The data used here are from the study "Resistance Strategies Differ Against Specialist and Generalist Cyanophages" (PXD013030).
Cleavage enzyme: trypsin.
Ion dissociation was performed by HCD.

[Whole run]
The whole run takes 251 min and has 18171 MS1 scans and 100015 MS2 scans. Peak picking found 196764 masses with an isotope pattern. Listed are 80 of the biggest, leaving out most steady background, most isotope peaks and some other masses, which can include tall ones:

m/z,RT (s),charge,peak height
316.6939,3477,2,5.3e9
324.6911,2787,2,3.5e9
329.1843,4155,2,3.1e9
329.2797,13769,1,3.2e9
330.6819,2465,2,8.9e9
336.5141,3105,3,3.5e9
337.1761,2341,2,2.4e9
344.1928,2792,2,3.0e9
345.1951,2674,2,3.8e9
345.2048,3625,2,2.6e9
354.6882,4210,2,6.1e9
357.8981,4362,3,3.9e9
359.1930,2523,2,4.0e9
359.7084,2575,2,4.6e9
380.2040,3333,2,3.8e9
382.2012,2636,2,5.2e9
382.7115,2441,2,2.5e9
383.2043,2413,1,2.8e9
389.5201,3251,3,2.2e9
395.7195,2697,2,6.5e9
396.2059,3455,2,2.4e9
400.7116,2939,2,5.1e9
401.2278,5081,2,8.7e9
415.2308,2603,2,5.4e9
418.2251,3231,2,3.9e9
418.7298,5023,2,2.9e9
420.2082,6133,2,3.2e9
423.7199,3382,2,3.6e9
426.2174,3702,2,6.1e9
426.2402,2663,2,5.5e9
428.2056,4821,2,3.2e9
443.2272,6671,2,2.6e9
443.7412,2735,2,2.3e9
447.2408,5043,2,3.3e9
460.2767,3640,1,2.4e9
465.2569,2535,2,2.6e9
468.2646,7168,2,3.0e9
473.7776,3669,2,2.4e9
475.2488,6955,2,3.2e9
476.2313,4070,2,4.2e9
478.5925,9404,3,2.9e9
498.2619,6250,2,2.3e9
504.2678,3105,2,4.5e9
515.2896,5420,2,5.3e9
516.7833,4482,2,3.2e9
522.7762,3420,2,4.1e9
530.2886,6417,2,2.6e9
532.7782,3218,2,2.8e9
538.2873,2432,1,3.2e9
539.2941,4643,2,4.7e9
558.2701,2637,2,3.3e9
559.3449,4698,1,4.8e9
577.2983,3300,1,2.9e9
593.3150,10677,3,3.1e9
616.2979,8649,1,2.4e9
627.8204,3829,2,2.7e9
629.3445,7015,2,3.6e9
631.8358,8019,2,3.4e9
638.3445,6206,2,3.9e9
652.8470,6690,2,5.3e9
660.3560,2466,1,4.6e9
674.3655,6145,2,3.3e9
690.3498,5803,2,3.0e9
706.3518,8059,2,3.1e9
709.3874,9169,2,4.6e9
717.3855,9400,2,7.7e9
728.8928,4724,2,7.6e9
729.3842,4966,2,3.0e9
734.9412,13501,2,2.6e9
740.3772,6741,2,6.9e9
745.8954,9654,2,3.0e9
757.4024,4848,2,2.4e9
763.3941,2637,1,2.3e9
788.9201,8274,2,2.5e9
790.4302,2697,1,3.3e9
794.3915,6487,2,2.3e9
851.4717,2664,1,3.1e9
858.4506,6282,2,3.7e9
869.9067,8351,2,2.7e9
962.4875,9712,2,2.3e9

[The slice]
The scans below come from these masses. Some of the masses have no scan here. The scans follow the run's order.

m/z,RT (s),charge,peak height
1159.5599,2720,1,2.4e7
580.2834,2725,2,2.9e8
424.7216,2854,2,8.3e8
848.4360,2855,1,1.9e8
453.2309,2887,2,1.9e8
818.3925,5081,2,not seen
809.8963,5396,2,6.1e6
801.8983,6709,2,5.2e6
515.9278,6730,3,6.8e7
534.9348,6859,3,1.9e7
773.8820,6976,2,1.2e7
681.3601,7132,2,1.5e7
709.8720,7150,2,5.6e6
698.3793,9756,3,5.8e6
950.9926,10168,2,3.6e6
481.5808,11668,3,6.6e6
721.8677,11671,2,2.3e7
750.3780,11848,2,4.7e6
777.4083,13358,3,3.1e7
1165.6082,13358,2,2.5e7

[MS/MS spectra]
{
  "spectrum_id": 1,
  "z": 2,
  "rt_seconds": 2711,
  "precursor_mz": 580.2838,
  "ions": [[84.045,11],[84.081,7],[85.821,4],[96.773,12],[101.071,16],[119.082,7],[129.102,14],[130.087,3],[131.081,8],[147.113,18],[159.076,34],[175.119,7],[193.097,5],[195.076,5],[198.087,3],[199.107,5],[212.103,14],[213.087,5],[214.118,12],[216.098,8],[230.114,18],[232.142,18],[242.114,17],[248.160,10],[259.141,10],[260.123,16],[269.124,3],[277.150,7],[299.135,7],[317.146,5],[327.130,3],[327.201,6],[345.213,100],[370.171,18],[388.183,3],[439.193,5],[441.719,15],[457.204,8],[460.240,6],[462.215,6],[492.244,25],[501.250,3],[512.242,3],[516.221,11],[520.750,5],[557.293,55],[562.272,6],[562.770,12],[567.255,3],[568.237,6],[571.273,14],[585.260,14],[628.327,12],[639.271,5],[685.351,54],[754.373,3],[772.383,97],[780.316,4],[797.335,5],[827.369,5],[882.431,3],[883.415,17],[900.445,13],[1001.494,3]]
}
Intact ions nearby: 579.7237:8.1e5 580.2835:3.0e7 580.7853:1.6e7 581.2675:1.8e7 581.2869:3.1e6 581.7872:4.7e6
Peptide candidates:
1. TGTQSGAPDPTK - 0.99
Explained peaks:
Imm-Q-NH3	84.045
Imm-K-NH3	84.081
Imm-Q	101.071
y1-H2O	129.102
y1-NH3	130.087
a2	131.081
y1	147.113
b2	159.076
int(QS-H2O)	198.087
int(PT)	199.107
int(TQ-H2O)	212.103
int(PD)	213.087
int(QS)	216.098
int(TQ)	230.114
b3-H2O	242.114
y2	248.160
b3	260.123
int(TQS-H2O)	299.135
int(TQS)	317.146
y3-H2O	327.201
y3	345.213
b4-H2O	370.171
b4	388.183
y9-H2O^2	441.719
b5-H2O	457.204
y4	460.240
y10-H2O^2	492.244
y10^2	501.250
y11-H2O^2	520.750
y5	557.293
prec-H2O^2	571.273
b7-H2O	585.260
y6	628.327
y7	685.351
y8-H2O	754.373
y8	772.383
b9-H2O	797.335
y9-H2O	882.431
y9-NH3	883.415
y9	900.445
y10	1001.494

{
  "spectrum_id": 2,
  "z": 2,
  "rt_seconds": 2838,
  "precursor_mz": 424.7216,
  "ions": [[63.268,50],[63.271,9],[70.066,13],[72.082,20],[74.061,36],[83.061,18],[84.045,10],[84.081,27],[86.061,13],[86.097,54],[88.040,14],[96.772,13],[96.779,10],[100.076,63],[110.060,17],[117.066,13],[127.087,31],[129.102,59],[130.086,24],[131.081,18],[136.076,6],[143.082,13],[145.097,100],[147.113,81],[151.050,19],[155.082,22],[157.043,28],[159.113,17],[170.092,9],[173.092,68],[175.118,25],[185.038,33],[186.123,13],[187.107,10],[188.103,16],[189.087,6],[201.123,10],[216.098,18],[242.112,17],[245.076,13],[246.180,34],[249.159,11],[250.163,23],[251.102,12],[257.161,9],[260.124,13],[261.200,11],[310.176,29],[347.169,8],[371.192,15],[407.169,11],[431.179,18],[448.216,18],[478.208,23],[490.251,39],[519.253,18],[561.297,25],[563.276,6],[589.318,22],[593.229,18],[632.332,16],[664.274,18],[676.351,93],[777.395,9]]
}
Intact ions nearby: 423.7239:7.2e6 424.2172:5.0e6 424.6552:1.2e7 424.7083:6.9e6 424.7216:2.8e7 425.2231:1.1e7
Peptide candidates:
1. ATSVDEVK - 0.99
Explained peaks:
Imm-V	72.082
Imm-T	74.061
Imm-E-H2O	84.045
Imm-K-NH3	84.081
Imm-D	88.040
y1-H2O	129.102
y1-NH3	130.086
a2	145.097
y1	147.113
b2-H2O	155.082
b2	173.092
b3-H2O	242.112
y2	246.180
b3	260.124
int(SVDE)	431.179
y4	490.251
y5	589.318
y6	676.351
y7	777.395

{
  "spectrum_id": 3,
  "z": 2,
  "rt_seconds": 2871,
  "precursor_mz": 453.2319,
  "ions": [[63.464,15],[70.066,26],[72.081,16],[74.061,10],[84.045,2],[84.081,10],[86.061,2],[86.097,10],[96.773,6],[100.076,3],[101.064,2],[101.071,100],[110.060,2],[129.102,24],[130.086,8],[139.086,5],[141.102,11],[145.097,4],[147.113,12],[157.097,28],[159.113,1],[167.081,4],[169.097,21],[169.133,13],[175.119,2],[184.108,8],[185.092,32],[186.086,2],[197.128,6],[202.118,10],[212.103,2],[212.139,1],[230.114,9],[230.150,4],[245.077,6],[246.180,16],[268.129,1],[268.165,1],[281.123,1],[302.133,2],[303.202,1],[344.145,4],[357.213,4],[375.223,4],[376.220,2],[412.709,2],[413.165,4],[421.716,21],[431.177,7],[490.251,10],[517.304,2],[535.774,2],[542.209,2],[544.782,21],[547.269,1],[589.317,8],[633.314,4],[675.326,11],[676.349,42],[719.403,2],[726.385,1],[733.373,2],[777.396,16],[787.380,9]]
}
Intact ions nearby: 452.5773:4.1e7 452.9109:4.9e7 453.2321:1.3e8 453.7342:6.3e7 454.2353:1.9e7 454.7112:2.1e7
Peptide candidates: unidentified

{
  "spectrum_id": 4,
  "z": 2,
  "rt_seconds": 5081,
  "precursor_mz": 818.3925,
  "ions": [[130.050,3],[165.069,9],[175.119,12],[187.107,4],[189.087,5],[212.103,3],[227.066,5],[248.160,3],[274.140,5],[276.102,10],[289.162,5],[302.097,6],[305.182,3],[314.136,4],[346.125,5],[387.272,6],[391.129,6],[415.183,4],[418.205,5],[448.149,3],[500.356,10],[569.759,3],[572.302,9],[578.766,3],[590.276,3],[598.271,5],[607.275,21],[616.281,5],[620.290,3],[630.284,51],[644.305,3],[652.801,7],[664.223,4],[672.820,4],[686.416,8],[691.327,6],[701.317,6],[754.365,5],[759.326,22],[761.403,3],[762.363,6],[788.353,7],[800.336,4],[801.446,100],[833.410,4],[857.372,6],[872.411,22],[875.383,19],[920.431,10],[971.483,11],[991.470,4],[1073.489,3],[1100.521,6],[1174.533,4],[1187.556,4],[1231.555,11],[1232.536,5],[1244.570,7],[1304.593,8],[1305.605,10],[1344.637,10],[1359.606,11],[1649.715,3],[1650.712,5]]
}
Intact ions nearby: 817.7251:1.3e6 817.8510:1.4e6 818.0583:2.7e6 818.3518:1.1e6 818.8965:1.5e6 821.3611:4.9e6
Peptide candidates:
1. [+57.0215]-REEASASSPTTGLVSS - 0.70
2. something unlisted - 0.30
Explained peaks:
y3-H2O	274.140
b11-H2O^2	578.766
b12-H2O^2	607.275
b12^2	616.281
b5	630.284
b13^2	672.820
b6	701.317
y8	761.403
b7	788.353
b8-H2O	857.372
b8	875.383
b10	1073.489
b11	1174.533
b12	1231.555
b13	1344.637

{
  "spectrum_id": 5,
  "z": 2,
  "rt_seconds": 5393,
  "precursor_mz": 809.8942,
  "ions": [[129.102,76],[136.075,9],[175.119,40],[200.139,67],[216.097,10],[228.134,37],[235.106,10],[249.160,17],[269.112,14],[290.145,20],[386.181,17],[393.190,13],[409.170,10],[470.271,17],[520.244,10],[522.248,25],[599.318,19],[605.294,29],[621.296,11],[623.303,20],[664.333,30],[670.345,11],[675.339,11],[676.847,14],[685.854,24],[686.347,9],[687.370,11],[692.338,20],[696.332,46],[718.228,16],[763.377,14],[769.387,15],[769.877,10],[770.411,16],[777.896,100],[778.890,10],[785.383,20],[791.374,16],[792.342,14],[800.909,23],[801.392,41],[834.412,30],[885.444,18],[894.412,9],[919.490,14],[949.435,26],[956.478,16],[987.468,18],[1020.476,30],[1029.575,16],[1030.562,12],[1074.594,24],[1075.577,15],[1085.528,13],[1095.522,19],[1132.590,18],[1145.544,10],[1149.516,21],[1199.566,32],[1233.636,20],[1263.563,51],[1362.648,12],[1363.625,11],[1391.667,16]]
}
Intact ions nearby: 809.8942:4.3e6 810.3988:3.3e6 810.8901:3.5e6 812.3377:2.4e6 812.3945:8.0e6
Peptide candidates:
1. [+57.0215]-GLKNEADAAAVEAM[+15.9949]R - 0.65
2. something unlisted - 0.35
Explained peaks:
y1	175.119
a2	200.139
b2	228.134
y3	393.190
b4	470.271
b5	599.318
b12-NH3^2	605.294
y5	621.296
y13-CH4SO^2	664.333
b6	670.345
y6	692.338
y13^2	696.332
y7	763.377
y8-CH4SO	770.411
prec-CH4SO^2	777.896
b7	785.383
prec-NH3^2	801.392
y8	834.412
y9-CH4SO	885.444
y9	949.435
y10-CH4SO	956.478
y10	1020.476
y11-CH4SO	1085.528
y11	1149.516
y12-CH4SO	1199.566
y12	1263.563
y13	1391.667

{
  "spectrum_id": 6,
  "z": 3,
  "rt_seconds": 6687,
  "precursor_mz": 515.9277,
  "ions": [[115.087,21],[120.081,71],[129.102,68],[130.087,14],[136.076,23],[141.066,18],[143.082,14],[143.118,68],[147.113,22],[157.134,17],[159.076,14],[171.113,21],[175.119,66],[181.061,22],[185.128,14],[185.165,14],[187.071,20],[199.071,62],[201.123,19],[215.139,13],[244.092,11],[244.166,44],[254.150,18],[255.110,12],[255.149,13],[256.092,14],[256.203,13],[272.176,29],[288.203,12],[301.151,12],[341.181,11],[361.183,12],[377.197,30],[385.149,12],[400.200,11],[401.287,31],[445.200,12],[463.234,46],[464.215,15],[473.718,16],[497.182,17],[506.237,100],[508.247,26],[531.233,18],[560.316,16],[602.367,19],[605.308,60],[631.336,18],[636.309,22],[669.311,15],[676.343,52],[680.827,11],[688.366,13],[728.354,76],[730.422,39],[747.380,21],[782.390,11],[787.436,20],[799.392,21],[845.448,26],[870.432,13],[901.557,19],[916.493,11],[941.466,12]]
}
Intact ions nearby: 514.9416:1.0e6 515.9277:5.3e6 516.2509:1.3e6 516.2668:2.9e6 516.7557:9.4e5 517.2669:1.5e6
Peptide candidates:
1. GLKNEADAAAVEAMR - 0.99
Explained peaks:
a2	143.118
b2	171.113
y1	175.119
y3	377.197
b8^2	400.200
y4	506.237
y5	605.308
y6	676.343
b7	728.354
y7	747.380
b8	799.392
b9	870.432
b10	941.466

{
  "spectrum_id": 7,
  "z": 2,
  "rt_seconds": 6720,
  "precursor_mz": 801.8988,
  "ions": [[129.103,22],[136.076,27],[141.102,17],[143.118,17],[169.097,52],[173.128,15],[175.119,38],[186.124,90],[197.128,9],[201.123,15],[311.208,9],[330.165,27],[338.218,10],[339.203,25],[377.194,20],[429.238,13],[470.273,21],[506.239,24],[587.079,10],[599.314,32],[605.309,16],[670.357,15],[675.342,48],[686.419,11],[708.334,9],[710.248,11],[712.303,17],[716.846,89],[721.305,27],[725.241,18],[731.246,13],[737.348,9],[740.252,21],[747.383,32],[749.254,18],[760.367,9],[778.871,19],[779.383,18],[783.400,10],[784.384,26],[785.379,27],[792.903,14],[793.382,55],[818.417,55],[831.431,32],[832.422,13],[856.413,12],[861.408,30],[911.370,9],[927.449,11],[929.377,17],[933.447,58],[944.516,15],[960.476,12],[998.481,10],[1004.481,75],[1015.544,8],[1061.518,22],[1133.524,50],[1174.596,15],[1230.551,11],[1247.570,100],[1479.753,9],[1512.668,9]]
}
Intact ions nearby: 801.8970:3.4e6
Relative to scan 6, the neutral mass is about 57.02 Da heavier. Shared peaks include that scan's y1, y3, y4, y5 and y7. Shifted by that mass: that scan's b7 to 785.379, b8 to 856.413, b9 to 927.449, b10 to 998.481.
Peptide candidates:
1. GLK[+57.0215]NEADAAAVEAMR - 0.85
2. something unlisted - 0.15
Explained peaks:
a2	143.118
y1	175.119
b3-H2O	338.218
b3-NH3	339.203
y3	377.194
b4	470.273
y4	506.239
b5	599.314
y5	605.309
b6	670.357
y13-NH3^2	708.334
y13^2	716.846
y7	747.383
b7	785.379
prec-H2O^2	792.903
prec-NH3^2	793.382
y8	818.417
b8	856.413
b9	927.449
y9	933.447
b10	998.481
y10	1004.481
y11	1133.524
y12-NH3	1230.551
y12	1247.570

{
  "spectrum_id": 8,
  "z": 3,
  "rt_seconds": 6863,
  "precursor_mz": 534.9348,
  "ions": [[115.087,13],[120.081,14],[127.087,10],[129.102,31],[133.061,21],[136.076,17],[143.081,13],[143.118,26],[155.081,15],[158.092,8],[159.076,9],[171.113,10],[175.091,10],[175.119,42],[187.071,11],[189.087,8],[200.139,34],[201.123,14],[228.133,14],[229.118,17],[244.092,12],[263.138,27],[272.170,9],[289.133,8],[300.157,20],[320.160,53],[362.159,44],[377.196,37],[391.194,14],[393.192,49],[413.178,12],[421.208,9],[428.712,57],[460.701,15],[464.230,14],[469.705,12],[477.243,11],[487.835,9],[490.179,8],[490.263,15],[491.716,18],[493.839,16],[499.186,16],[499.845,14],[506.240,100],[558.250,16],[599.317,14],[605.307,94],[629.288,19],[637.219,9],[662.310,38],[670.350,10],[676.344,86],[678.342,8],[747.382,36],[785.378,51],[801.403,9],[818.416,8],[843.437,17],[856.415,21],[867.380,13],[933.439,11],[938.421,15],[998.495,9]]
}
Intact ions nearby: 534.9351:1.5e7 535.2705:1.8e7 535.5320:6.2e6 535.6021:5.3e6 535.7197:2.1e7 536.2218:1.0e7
Peptide candidates:
1. [+57.0215]-GLKNEADAAAVEAMR - 0.45
2. GLK[+57.0215]NEADAAAVEAMR - 0.15
3. GLKNE[+57.0215]ADAAAVEAMR - 0.10
4. something unlisted - 0.30
Explained peaks, assuming the first:
int(AA-CO)	115.087
int(AA)	143.081
int(AV-CO)	143.118
y1-NH3	158.092
int(AD-CO)	159.076
int(AV)	171.113
y1	175.119
int(AD)	187.071
a2	200.139
int(VE-CO)	201.123
b2	228.133
int(VE)	229.118
int(NE)	244.092
y2-NH3	289.133
b5^2	300.157
y3	377.196
b7^2	393.192
b8^2	428.712
b9^2	464.230
y4	506.240
b5	599.317
y5	605.307
b6	670.350
y6	676.344
y7	747.382
b7	785.378
y8	818.416
b8	856.415
y9	933.439
b10	998.495

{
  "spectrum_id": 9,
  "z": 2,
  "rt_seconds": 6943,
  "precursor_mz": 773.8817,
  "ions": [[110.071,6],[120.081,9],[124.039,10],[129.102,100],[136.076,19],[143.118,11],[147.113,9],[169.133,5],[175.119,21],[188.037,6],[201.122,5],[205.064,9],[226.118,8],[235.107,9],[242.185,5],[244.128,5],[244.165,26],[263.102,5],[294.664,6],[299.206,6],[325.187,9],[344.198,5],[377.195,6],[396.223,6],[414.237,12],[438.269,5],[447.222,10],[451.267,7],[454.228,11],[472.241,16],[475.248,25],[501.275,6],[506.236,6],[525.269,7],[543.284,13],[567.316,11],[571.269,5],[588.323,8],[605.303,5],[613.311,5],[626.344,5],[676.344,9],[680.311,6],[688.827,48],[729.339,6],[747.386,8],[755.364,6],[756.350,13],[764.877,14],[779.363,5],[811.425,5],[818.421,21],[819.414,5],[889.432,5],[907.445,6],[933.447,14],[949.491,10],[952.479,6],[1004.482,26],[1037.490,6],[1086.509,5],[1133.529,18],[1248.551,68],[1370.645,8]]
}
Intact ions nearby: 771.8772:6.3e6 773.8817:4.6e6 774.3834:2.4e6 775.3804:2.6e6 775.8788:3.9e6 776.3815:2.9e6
Relative to scan 6, the neutral mass is about 0.99 Da heavier. Recurring here: scan 6's y1, y3, y4, y5, y6 and y7. Shifted by that mass: scan 6's b7 to 729.339.
Peptide candidates:
1. GLKN[+0.9840]EADAAAVEAMR - 0.99
Explained peaks:
a2	143.118
y1	175.119
int(LK)	242.185
int(KN[+0.9840])	244.128
b3	299.206
y3	377.195
b4-H2O	396.223
b4	414.237
y4	506.236
b5-H2O	525.269
b5	543.284
y5	605.303
y6	676.344
y13-NH3^2	680.311
y13^2	688.827
b7	729.339
y7	747.386
prec-H2O^2	764.877
y8	818.421
y9	933.447
y10	1004.482
y11	1133.529
y12	1248.551

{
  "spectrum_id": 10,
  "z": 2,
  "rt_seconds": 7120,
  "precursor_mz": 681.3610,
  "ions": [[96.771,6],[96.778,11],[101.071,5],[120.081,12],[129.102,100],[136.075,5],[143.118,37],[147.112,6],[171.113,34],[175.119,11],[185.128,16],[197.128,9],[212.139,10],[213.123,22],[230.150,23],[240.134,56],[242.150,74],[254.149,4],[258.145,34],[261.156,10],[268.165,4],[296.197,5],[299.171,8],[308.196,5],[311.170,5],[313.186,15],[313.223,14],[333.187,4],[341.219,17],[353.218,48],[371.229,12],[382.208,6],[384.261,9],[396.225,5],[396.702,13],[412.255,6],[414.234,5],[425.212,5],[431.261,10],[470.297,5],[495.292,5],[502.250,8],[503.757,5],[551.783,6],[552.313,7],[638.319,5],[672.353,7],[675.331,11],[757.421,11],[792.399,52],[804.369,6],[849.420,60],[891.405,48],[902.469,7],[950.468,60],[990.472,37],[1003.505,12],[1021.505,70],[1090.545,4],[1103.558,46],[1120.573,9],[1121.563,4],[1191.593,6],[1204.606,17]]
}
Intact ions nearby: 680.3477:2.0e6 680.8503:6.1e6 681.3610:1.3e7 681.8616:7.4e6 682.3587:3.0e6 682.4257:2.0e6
Peptide candidates:
1. GLAVATGPGGFTGTR - 0.99
Explained peaks:
Imm-F	120.081
a2	143.118
b2	171.113
y1	175.119
int(LA)	185.128
b3	242.150
a4	313.223
y3	333.187
b4	341.219
a5	384.261
y8^2	396.702
b5	412.255
y9^2	425.212
b6-H2O	495.292
y11-H2O^2	502.250
y12-H2O^2	551.783
b7-H2O	552.313
y6	638.319
prec-H2O^2	672.353
y8	792.399
y9	849.420
y10	950.468
y11	1021.505
y12	1120.573

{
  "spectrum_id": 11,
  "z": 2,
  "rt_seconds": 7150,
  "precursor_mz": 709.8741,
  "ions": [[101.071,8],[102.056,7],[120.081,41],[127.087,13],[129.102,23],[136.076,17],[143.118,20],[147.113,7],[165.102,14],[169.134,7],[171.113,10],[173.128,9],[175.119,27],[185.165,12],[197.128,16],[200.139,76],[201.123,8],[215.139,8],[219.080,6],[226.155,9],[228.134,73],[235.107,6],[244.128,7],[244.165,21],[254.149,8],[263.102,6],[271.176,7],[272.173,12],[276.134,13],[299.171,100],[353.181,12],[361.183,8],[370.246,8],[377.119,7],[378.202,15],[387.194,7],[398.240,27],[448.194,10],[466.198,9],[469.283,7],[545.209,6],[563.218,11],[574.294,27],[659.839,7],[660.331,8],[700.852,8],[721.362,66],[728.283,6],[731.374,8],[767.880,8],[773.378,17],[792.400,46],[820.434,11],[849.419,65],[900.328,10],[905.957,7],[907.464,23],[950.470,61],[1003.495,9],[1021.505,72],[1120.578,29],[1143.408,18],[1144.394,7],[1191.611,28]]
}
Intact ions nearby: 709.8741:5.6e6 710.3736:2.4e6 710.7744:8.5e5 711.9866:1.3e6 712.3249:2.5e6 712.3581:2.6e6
Against scan 10, the neutral mass is about 57.03 Da heavier. Recurring here: scan 10's y1, y8, y9, y10, y11 and y12. Moved by the same mass: scan 10's b2 to 228.134, b3 to 299.171, b4 to 398.240.
Peptide candidates:
1. [+57.0215]-GLAVATGPGGFTGTR - 0.70
2. something unlisted - 0.30
Explained peaks:
Imm-F	120.081
int(AV-CO)	143.118
int(AV)	171.113
y1	175.119
a2	200.139
b2	228.134
a3	271.176
b3	299.171
a4	370.246
b4	398.240
y8	792.400
b10-H2O	820.434
y9	849.419
y10	950.470
y11-H2O	1003.495
y11	1021.505
y12	1120.578
y13	1191.611

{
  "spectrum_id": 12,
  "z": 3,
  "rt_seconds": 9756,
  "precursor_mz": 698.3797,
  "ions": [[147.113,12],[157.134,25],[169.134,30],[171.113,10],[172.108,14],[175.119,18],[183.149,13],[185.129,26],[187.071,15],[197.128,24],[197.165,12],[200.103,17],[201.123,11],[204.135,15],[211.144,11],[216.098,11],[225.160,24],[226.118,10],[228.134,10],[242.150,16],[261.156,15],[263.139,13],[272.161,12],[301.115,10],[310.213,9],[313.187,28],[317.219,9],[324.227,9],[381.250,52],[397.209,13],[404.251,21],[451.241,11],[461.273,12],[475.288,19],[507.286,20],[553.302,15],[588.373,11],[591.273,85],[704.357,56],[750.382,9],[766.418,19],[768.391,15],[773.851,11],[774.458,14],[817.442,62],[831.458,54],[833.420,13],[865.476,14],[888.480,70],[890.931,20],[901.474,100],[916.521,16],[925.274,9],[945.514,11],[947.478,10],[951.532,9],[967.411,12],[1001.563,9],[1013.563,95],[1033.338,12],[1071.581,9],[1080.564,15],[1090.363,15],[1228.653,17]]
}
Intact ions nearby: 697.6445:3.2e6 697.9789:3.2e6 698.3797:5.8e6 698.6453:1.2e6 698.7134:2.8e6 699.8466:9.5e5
Peptide candidates:
1. ALQPIADGVSQPVILGETER - 0.99
Explained peaks:
a2	157.134
y1	175.119
b2	185.129
int(PVI)	310.213
b3	313.187
int(PIAD)	397.209
y9^2	507.286
int(PIADGV)	553.302
y5	591.273
y6	704.357
y14^2	750.382
y7	817.442
b9	865.476
y9	1013.563
b11	1080.564
y11	1228.653

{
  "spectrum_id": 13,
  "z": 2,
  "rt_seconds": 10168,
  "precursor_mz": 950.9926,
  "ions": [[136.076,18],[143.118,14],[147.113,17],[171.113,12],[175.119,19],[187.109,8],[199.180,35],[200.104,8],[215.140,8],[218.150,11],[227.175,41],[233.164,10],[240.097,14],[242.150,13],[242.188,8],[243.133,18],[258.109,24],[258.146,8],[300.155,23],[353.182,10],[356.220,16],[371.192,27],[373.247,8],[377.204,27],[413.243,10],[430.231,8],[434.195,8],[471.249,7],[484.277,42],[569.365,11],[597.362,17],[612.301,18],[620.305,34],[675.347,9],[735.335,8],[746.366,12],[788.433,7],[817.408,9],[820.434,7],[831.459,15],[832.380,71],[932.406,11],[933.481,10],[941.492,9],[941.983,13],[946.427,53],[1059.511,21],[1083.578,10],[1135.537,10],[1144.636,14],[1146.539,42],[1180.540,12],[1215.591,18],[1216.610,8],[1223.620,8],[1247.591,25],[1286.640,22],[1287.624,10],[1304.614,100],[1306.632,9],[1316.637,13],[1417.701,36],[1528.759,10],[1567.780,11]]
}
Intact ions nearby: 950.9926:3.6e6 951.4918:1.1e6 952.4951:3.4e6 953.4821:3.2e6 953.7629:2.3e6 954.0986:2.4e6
Peptide candidates:
1. ILEQLGTSINPDGWTEK - 0.90
Explained peaks:
int(LG-CO)	143.118
y1	147.113
int(LG)	171.113
a2	199.180
int(LE-CO)	215.140
b2	227.175
int(EQ-H2O)	240.097
int(QL)	242.150
int(LE)	243.133
int(EQ)	258.109
y2-H2O	258.146
int(LEQ-H2O)	353.182
b3	356.220
int(LEQ)	371.192
y3	377.204
b4	484.277
a5	569.365
b5	597.362
y5	620.305
y6	735.335
y7	832.380
prec-H2O^2	941.983
y8	946.427
y9	1059.511
y10	1146.539
y11	1247.591
y12	1304.614
y13	1417.701

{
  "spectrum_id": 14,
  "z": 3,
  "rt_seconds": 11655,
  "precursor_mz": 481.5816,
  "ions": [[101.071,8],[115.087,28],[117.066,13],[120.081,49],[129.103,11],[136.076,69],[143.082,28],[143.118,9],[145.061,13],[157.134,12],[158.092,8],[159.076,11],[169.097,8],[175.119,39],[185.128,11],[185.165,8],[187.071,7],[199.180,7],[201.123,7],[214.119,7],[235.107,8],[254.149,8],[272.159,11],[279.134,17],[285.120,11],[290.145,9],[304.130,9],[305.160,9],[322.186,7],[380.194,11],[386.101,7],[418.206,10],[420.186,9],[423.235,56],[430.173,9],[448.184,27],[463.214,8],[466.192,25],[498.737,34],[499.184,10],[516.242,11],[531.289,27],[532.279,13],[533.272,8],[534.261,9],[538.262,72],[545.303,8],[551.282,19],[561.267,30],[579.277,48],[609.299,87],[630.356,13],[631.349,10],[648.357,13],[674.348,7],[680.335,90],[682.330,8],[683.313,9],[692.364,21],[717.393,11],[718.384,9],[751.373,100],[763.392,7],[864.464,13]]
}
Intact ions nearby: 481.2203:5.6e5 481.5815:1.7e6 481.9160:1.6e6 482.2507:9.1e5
Peptide candidates:
1. SGYSALIAAADTFR - 0.99
Explained peaks:
int(AA-CO)	115.087
a2	117.066
Imm-F	120.081
Imm-Y	136.076
int(AA)	143.082
b2	145.061
int(AL-CO)	157.134
y1-NH3	158.092
int(SA)	159.076
y1	175.119
int(AL)	185.128
int(AD)	187.071
int(AAA)	214.119
int(SAL-H2O)	254.149
int(SAL)	272.159
y2-NH3	305.160
y2	322.186
y3	423.235
b5-H2O	448.184
b5	466.192
y4	538.262
a6	551.282
b6-H2O	561.267
b6	579.277
y5	609.299
b7-H2O	674.348
y6	680.335
b7	692.364
y7	751.373
b8	763.392
y8	864.464

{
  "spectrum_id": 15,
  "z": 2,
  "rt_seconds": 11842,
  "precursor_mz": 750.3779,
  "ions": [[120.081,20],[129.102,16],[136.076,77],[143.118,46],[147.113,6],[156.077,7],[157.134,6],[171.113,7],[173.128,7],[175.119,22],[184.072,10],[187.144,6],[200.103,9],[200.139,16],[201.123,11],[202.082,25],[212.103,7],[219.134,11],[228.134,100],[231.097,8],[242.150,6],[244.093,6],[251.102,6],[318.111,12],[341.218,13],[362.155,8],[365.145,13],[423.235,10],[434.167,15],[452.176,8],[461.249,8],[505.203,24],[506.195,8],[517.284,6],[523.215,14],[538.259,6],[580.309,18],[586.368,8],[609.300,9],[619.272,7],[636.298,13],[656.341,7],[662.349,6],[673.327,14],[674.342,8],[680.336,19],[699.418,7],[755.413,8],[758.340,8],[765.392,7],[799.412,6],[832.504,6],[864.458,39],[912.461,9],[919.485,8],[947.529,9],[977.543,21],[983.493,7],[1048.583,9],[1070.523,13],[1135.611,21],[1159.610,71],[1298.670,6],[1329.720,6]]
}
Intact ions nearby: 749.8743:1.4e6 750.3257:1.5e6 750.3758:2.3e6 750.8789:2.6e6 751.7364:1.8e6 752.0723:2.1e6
Against scan 14, this peptide measures about 57.02 Da heavier. Recurring here: scan 14's y1, y3, y4, y5, y6 and y8. Shifted by that mass: scan 14's b2 to 202.082, b5 to 523.215, b6 to 636.298.
Peptide candidates:
1. [+57.0215]-SGYSALIAAADTFR - 0.70
2. something unlisted - 0.30
Explained peaks:
Imm-F	120.081
Imm-Y	136.076
y1	175.119
b2-H2O	184.072
b2	202.082
int(YS)	251.102
b3	365.145
y3	423.235
b4-H2O	434.167
b4	452.176
b5-H2O	505.203
b5	523.215
y4	538.259
y5	609.300
b6	636.298
y6	680.336
y8	864.458
y9	977.543
y10	1048.583
y11	1135.611
y12	1298.670

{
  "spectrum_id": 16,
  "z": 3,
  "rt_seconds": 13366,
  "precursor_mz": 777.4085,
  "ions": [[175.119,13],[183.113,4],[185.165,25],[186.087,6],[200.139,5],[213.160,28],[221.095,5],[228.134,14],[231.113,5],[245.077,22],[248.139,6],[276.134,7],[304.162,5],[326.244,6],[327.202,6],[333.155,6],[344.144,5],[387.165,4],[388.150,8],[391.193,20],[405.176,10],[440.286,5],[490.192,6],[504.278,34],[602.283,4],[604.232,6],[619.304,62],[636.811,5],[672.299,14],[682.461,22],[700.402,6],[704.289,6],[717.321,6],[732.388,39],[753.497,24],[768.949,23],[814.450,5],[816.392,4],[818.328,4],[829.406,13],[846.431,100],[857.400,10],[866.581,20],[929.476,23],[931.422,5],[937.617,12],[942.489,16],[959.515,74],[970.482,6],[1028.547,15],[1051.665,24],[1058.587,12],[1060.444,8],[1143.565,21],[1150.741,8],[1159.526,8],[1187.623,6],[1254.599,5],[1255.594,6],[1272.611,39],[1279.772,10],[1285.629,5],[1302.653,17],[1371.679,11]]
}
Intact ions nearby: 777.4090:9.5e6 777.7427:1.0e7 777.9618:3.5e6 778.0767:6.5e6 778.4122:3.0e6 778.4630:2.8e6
Peptide candidates:
1. IVLGGPYNDVDEVLNLDLSER - 0.90
Explained peaks:
y1	175.119
a2	185.165
int(LN-CO)	200.139
b2	213.160
int(LN)	228.134
int(DE)	245.077
y2	304.162
b3	326.244
int(VLN)	327.202
int(VDE)	344.144
y3	391.193
b5	440.286
int(PYND)	490.192
y4	504.278
y5-NH3	602.283
y5	619.304
b7	700.402
int(PYNDVD)	704.289
y6	732.388
b8	814.450
y7-NH3	829.406
y7	846.431
b9	929.476
y8-NH3	942.489
y8	959.515
b10	1028.547
y9	1058.587
b11	1143.565
y10	1187.623
b12-H2O	1254.599
b12-NH3	1255.594
b12	1272.611
y11-NH3	1285.629
y11	1302.653
b13	1371.679

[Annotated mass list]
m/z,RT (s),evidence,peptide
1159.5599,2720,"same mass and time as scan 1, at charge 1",TGTQSGAPDPTK
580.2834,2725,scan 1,TGTQSGAPDPTK
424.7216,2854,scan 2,ATSVDEVK
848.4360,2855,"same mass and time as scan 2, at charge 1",ATSVDEVK
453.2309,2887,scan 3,not assigned
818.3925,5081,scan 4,[+57.0215]-REEASASSPTTGLVSS (uncertain)
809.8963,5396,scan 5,[+57.0215]-GLKNEADAAAVEAM[+15.9949]R (uncertain)
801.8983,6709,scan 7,GLK[+57.0215]NEADAAAVEAMR
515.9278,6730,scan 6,GLKNEADAAAVEAMR
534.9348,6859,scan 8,[+57.0215]-GLKNEADAAAVEAMR (only a guess)
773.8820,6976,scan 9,GLKN[+0.9840]EADAAAVEAMR
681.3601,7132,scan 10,GLAVATGPGGFTGTR
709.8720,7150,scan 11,[+57.0215]-GLAVATGPGGFTGTR (uncertain)
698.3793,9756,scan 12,ALQPIADGVSQPVILGETER
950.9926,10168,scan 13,ILEQLGTSINPDGWTEK
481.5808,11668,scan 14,SGYSALIAAADTFR
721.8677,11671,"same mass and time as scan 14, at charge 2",SGYSALIAAADTFR
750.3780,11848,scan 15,[+57.0215]-SGYSALIAAADTFR (uncertain)
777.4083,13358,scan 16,IVLGGPYNDVDEVLNLDLSER
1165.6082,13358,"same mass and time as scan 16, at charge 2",IVLGGPYNDVDEVLNLDLSER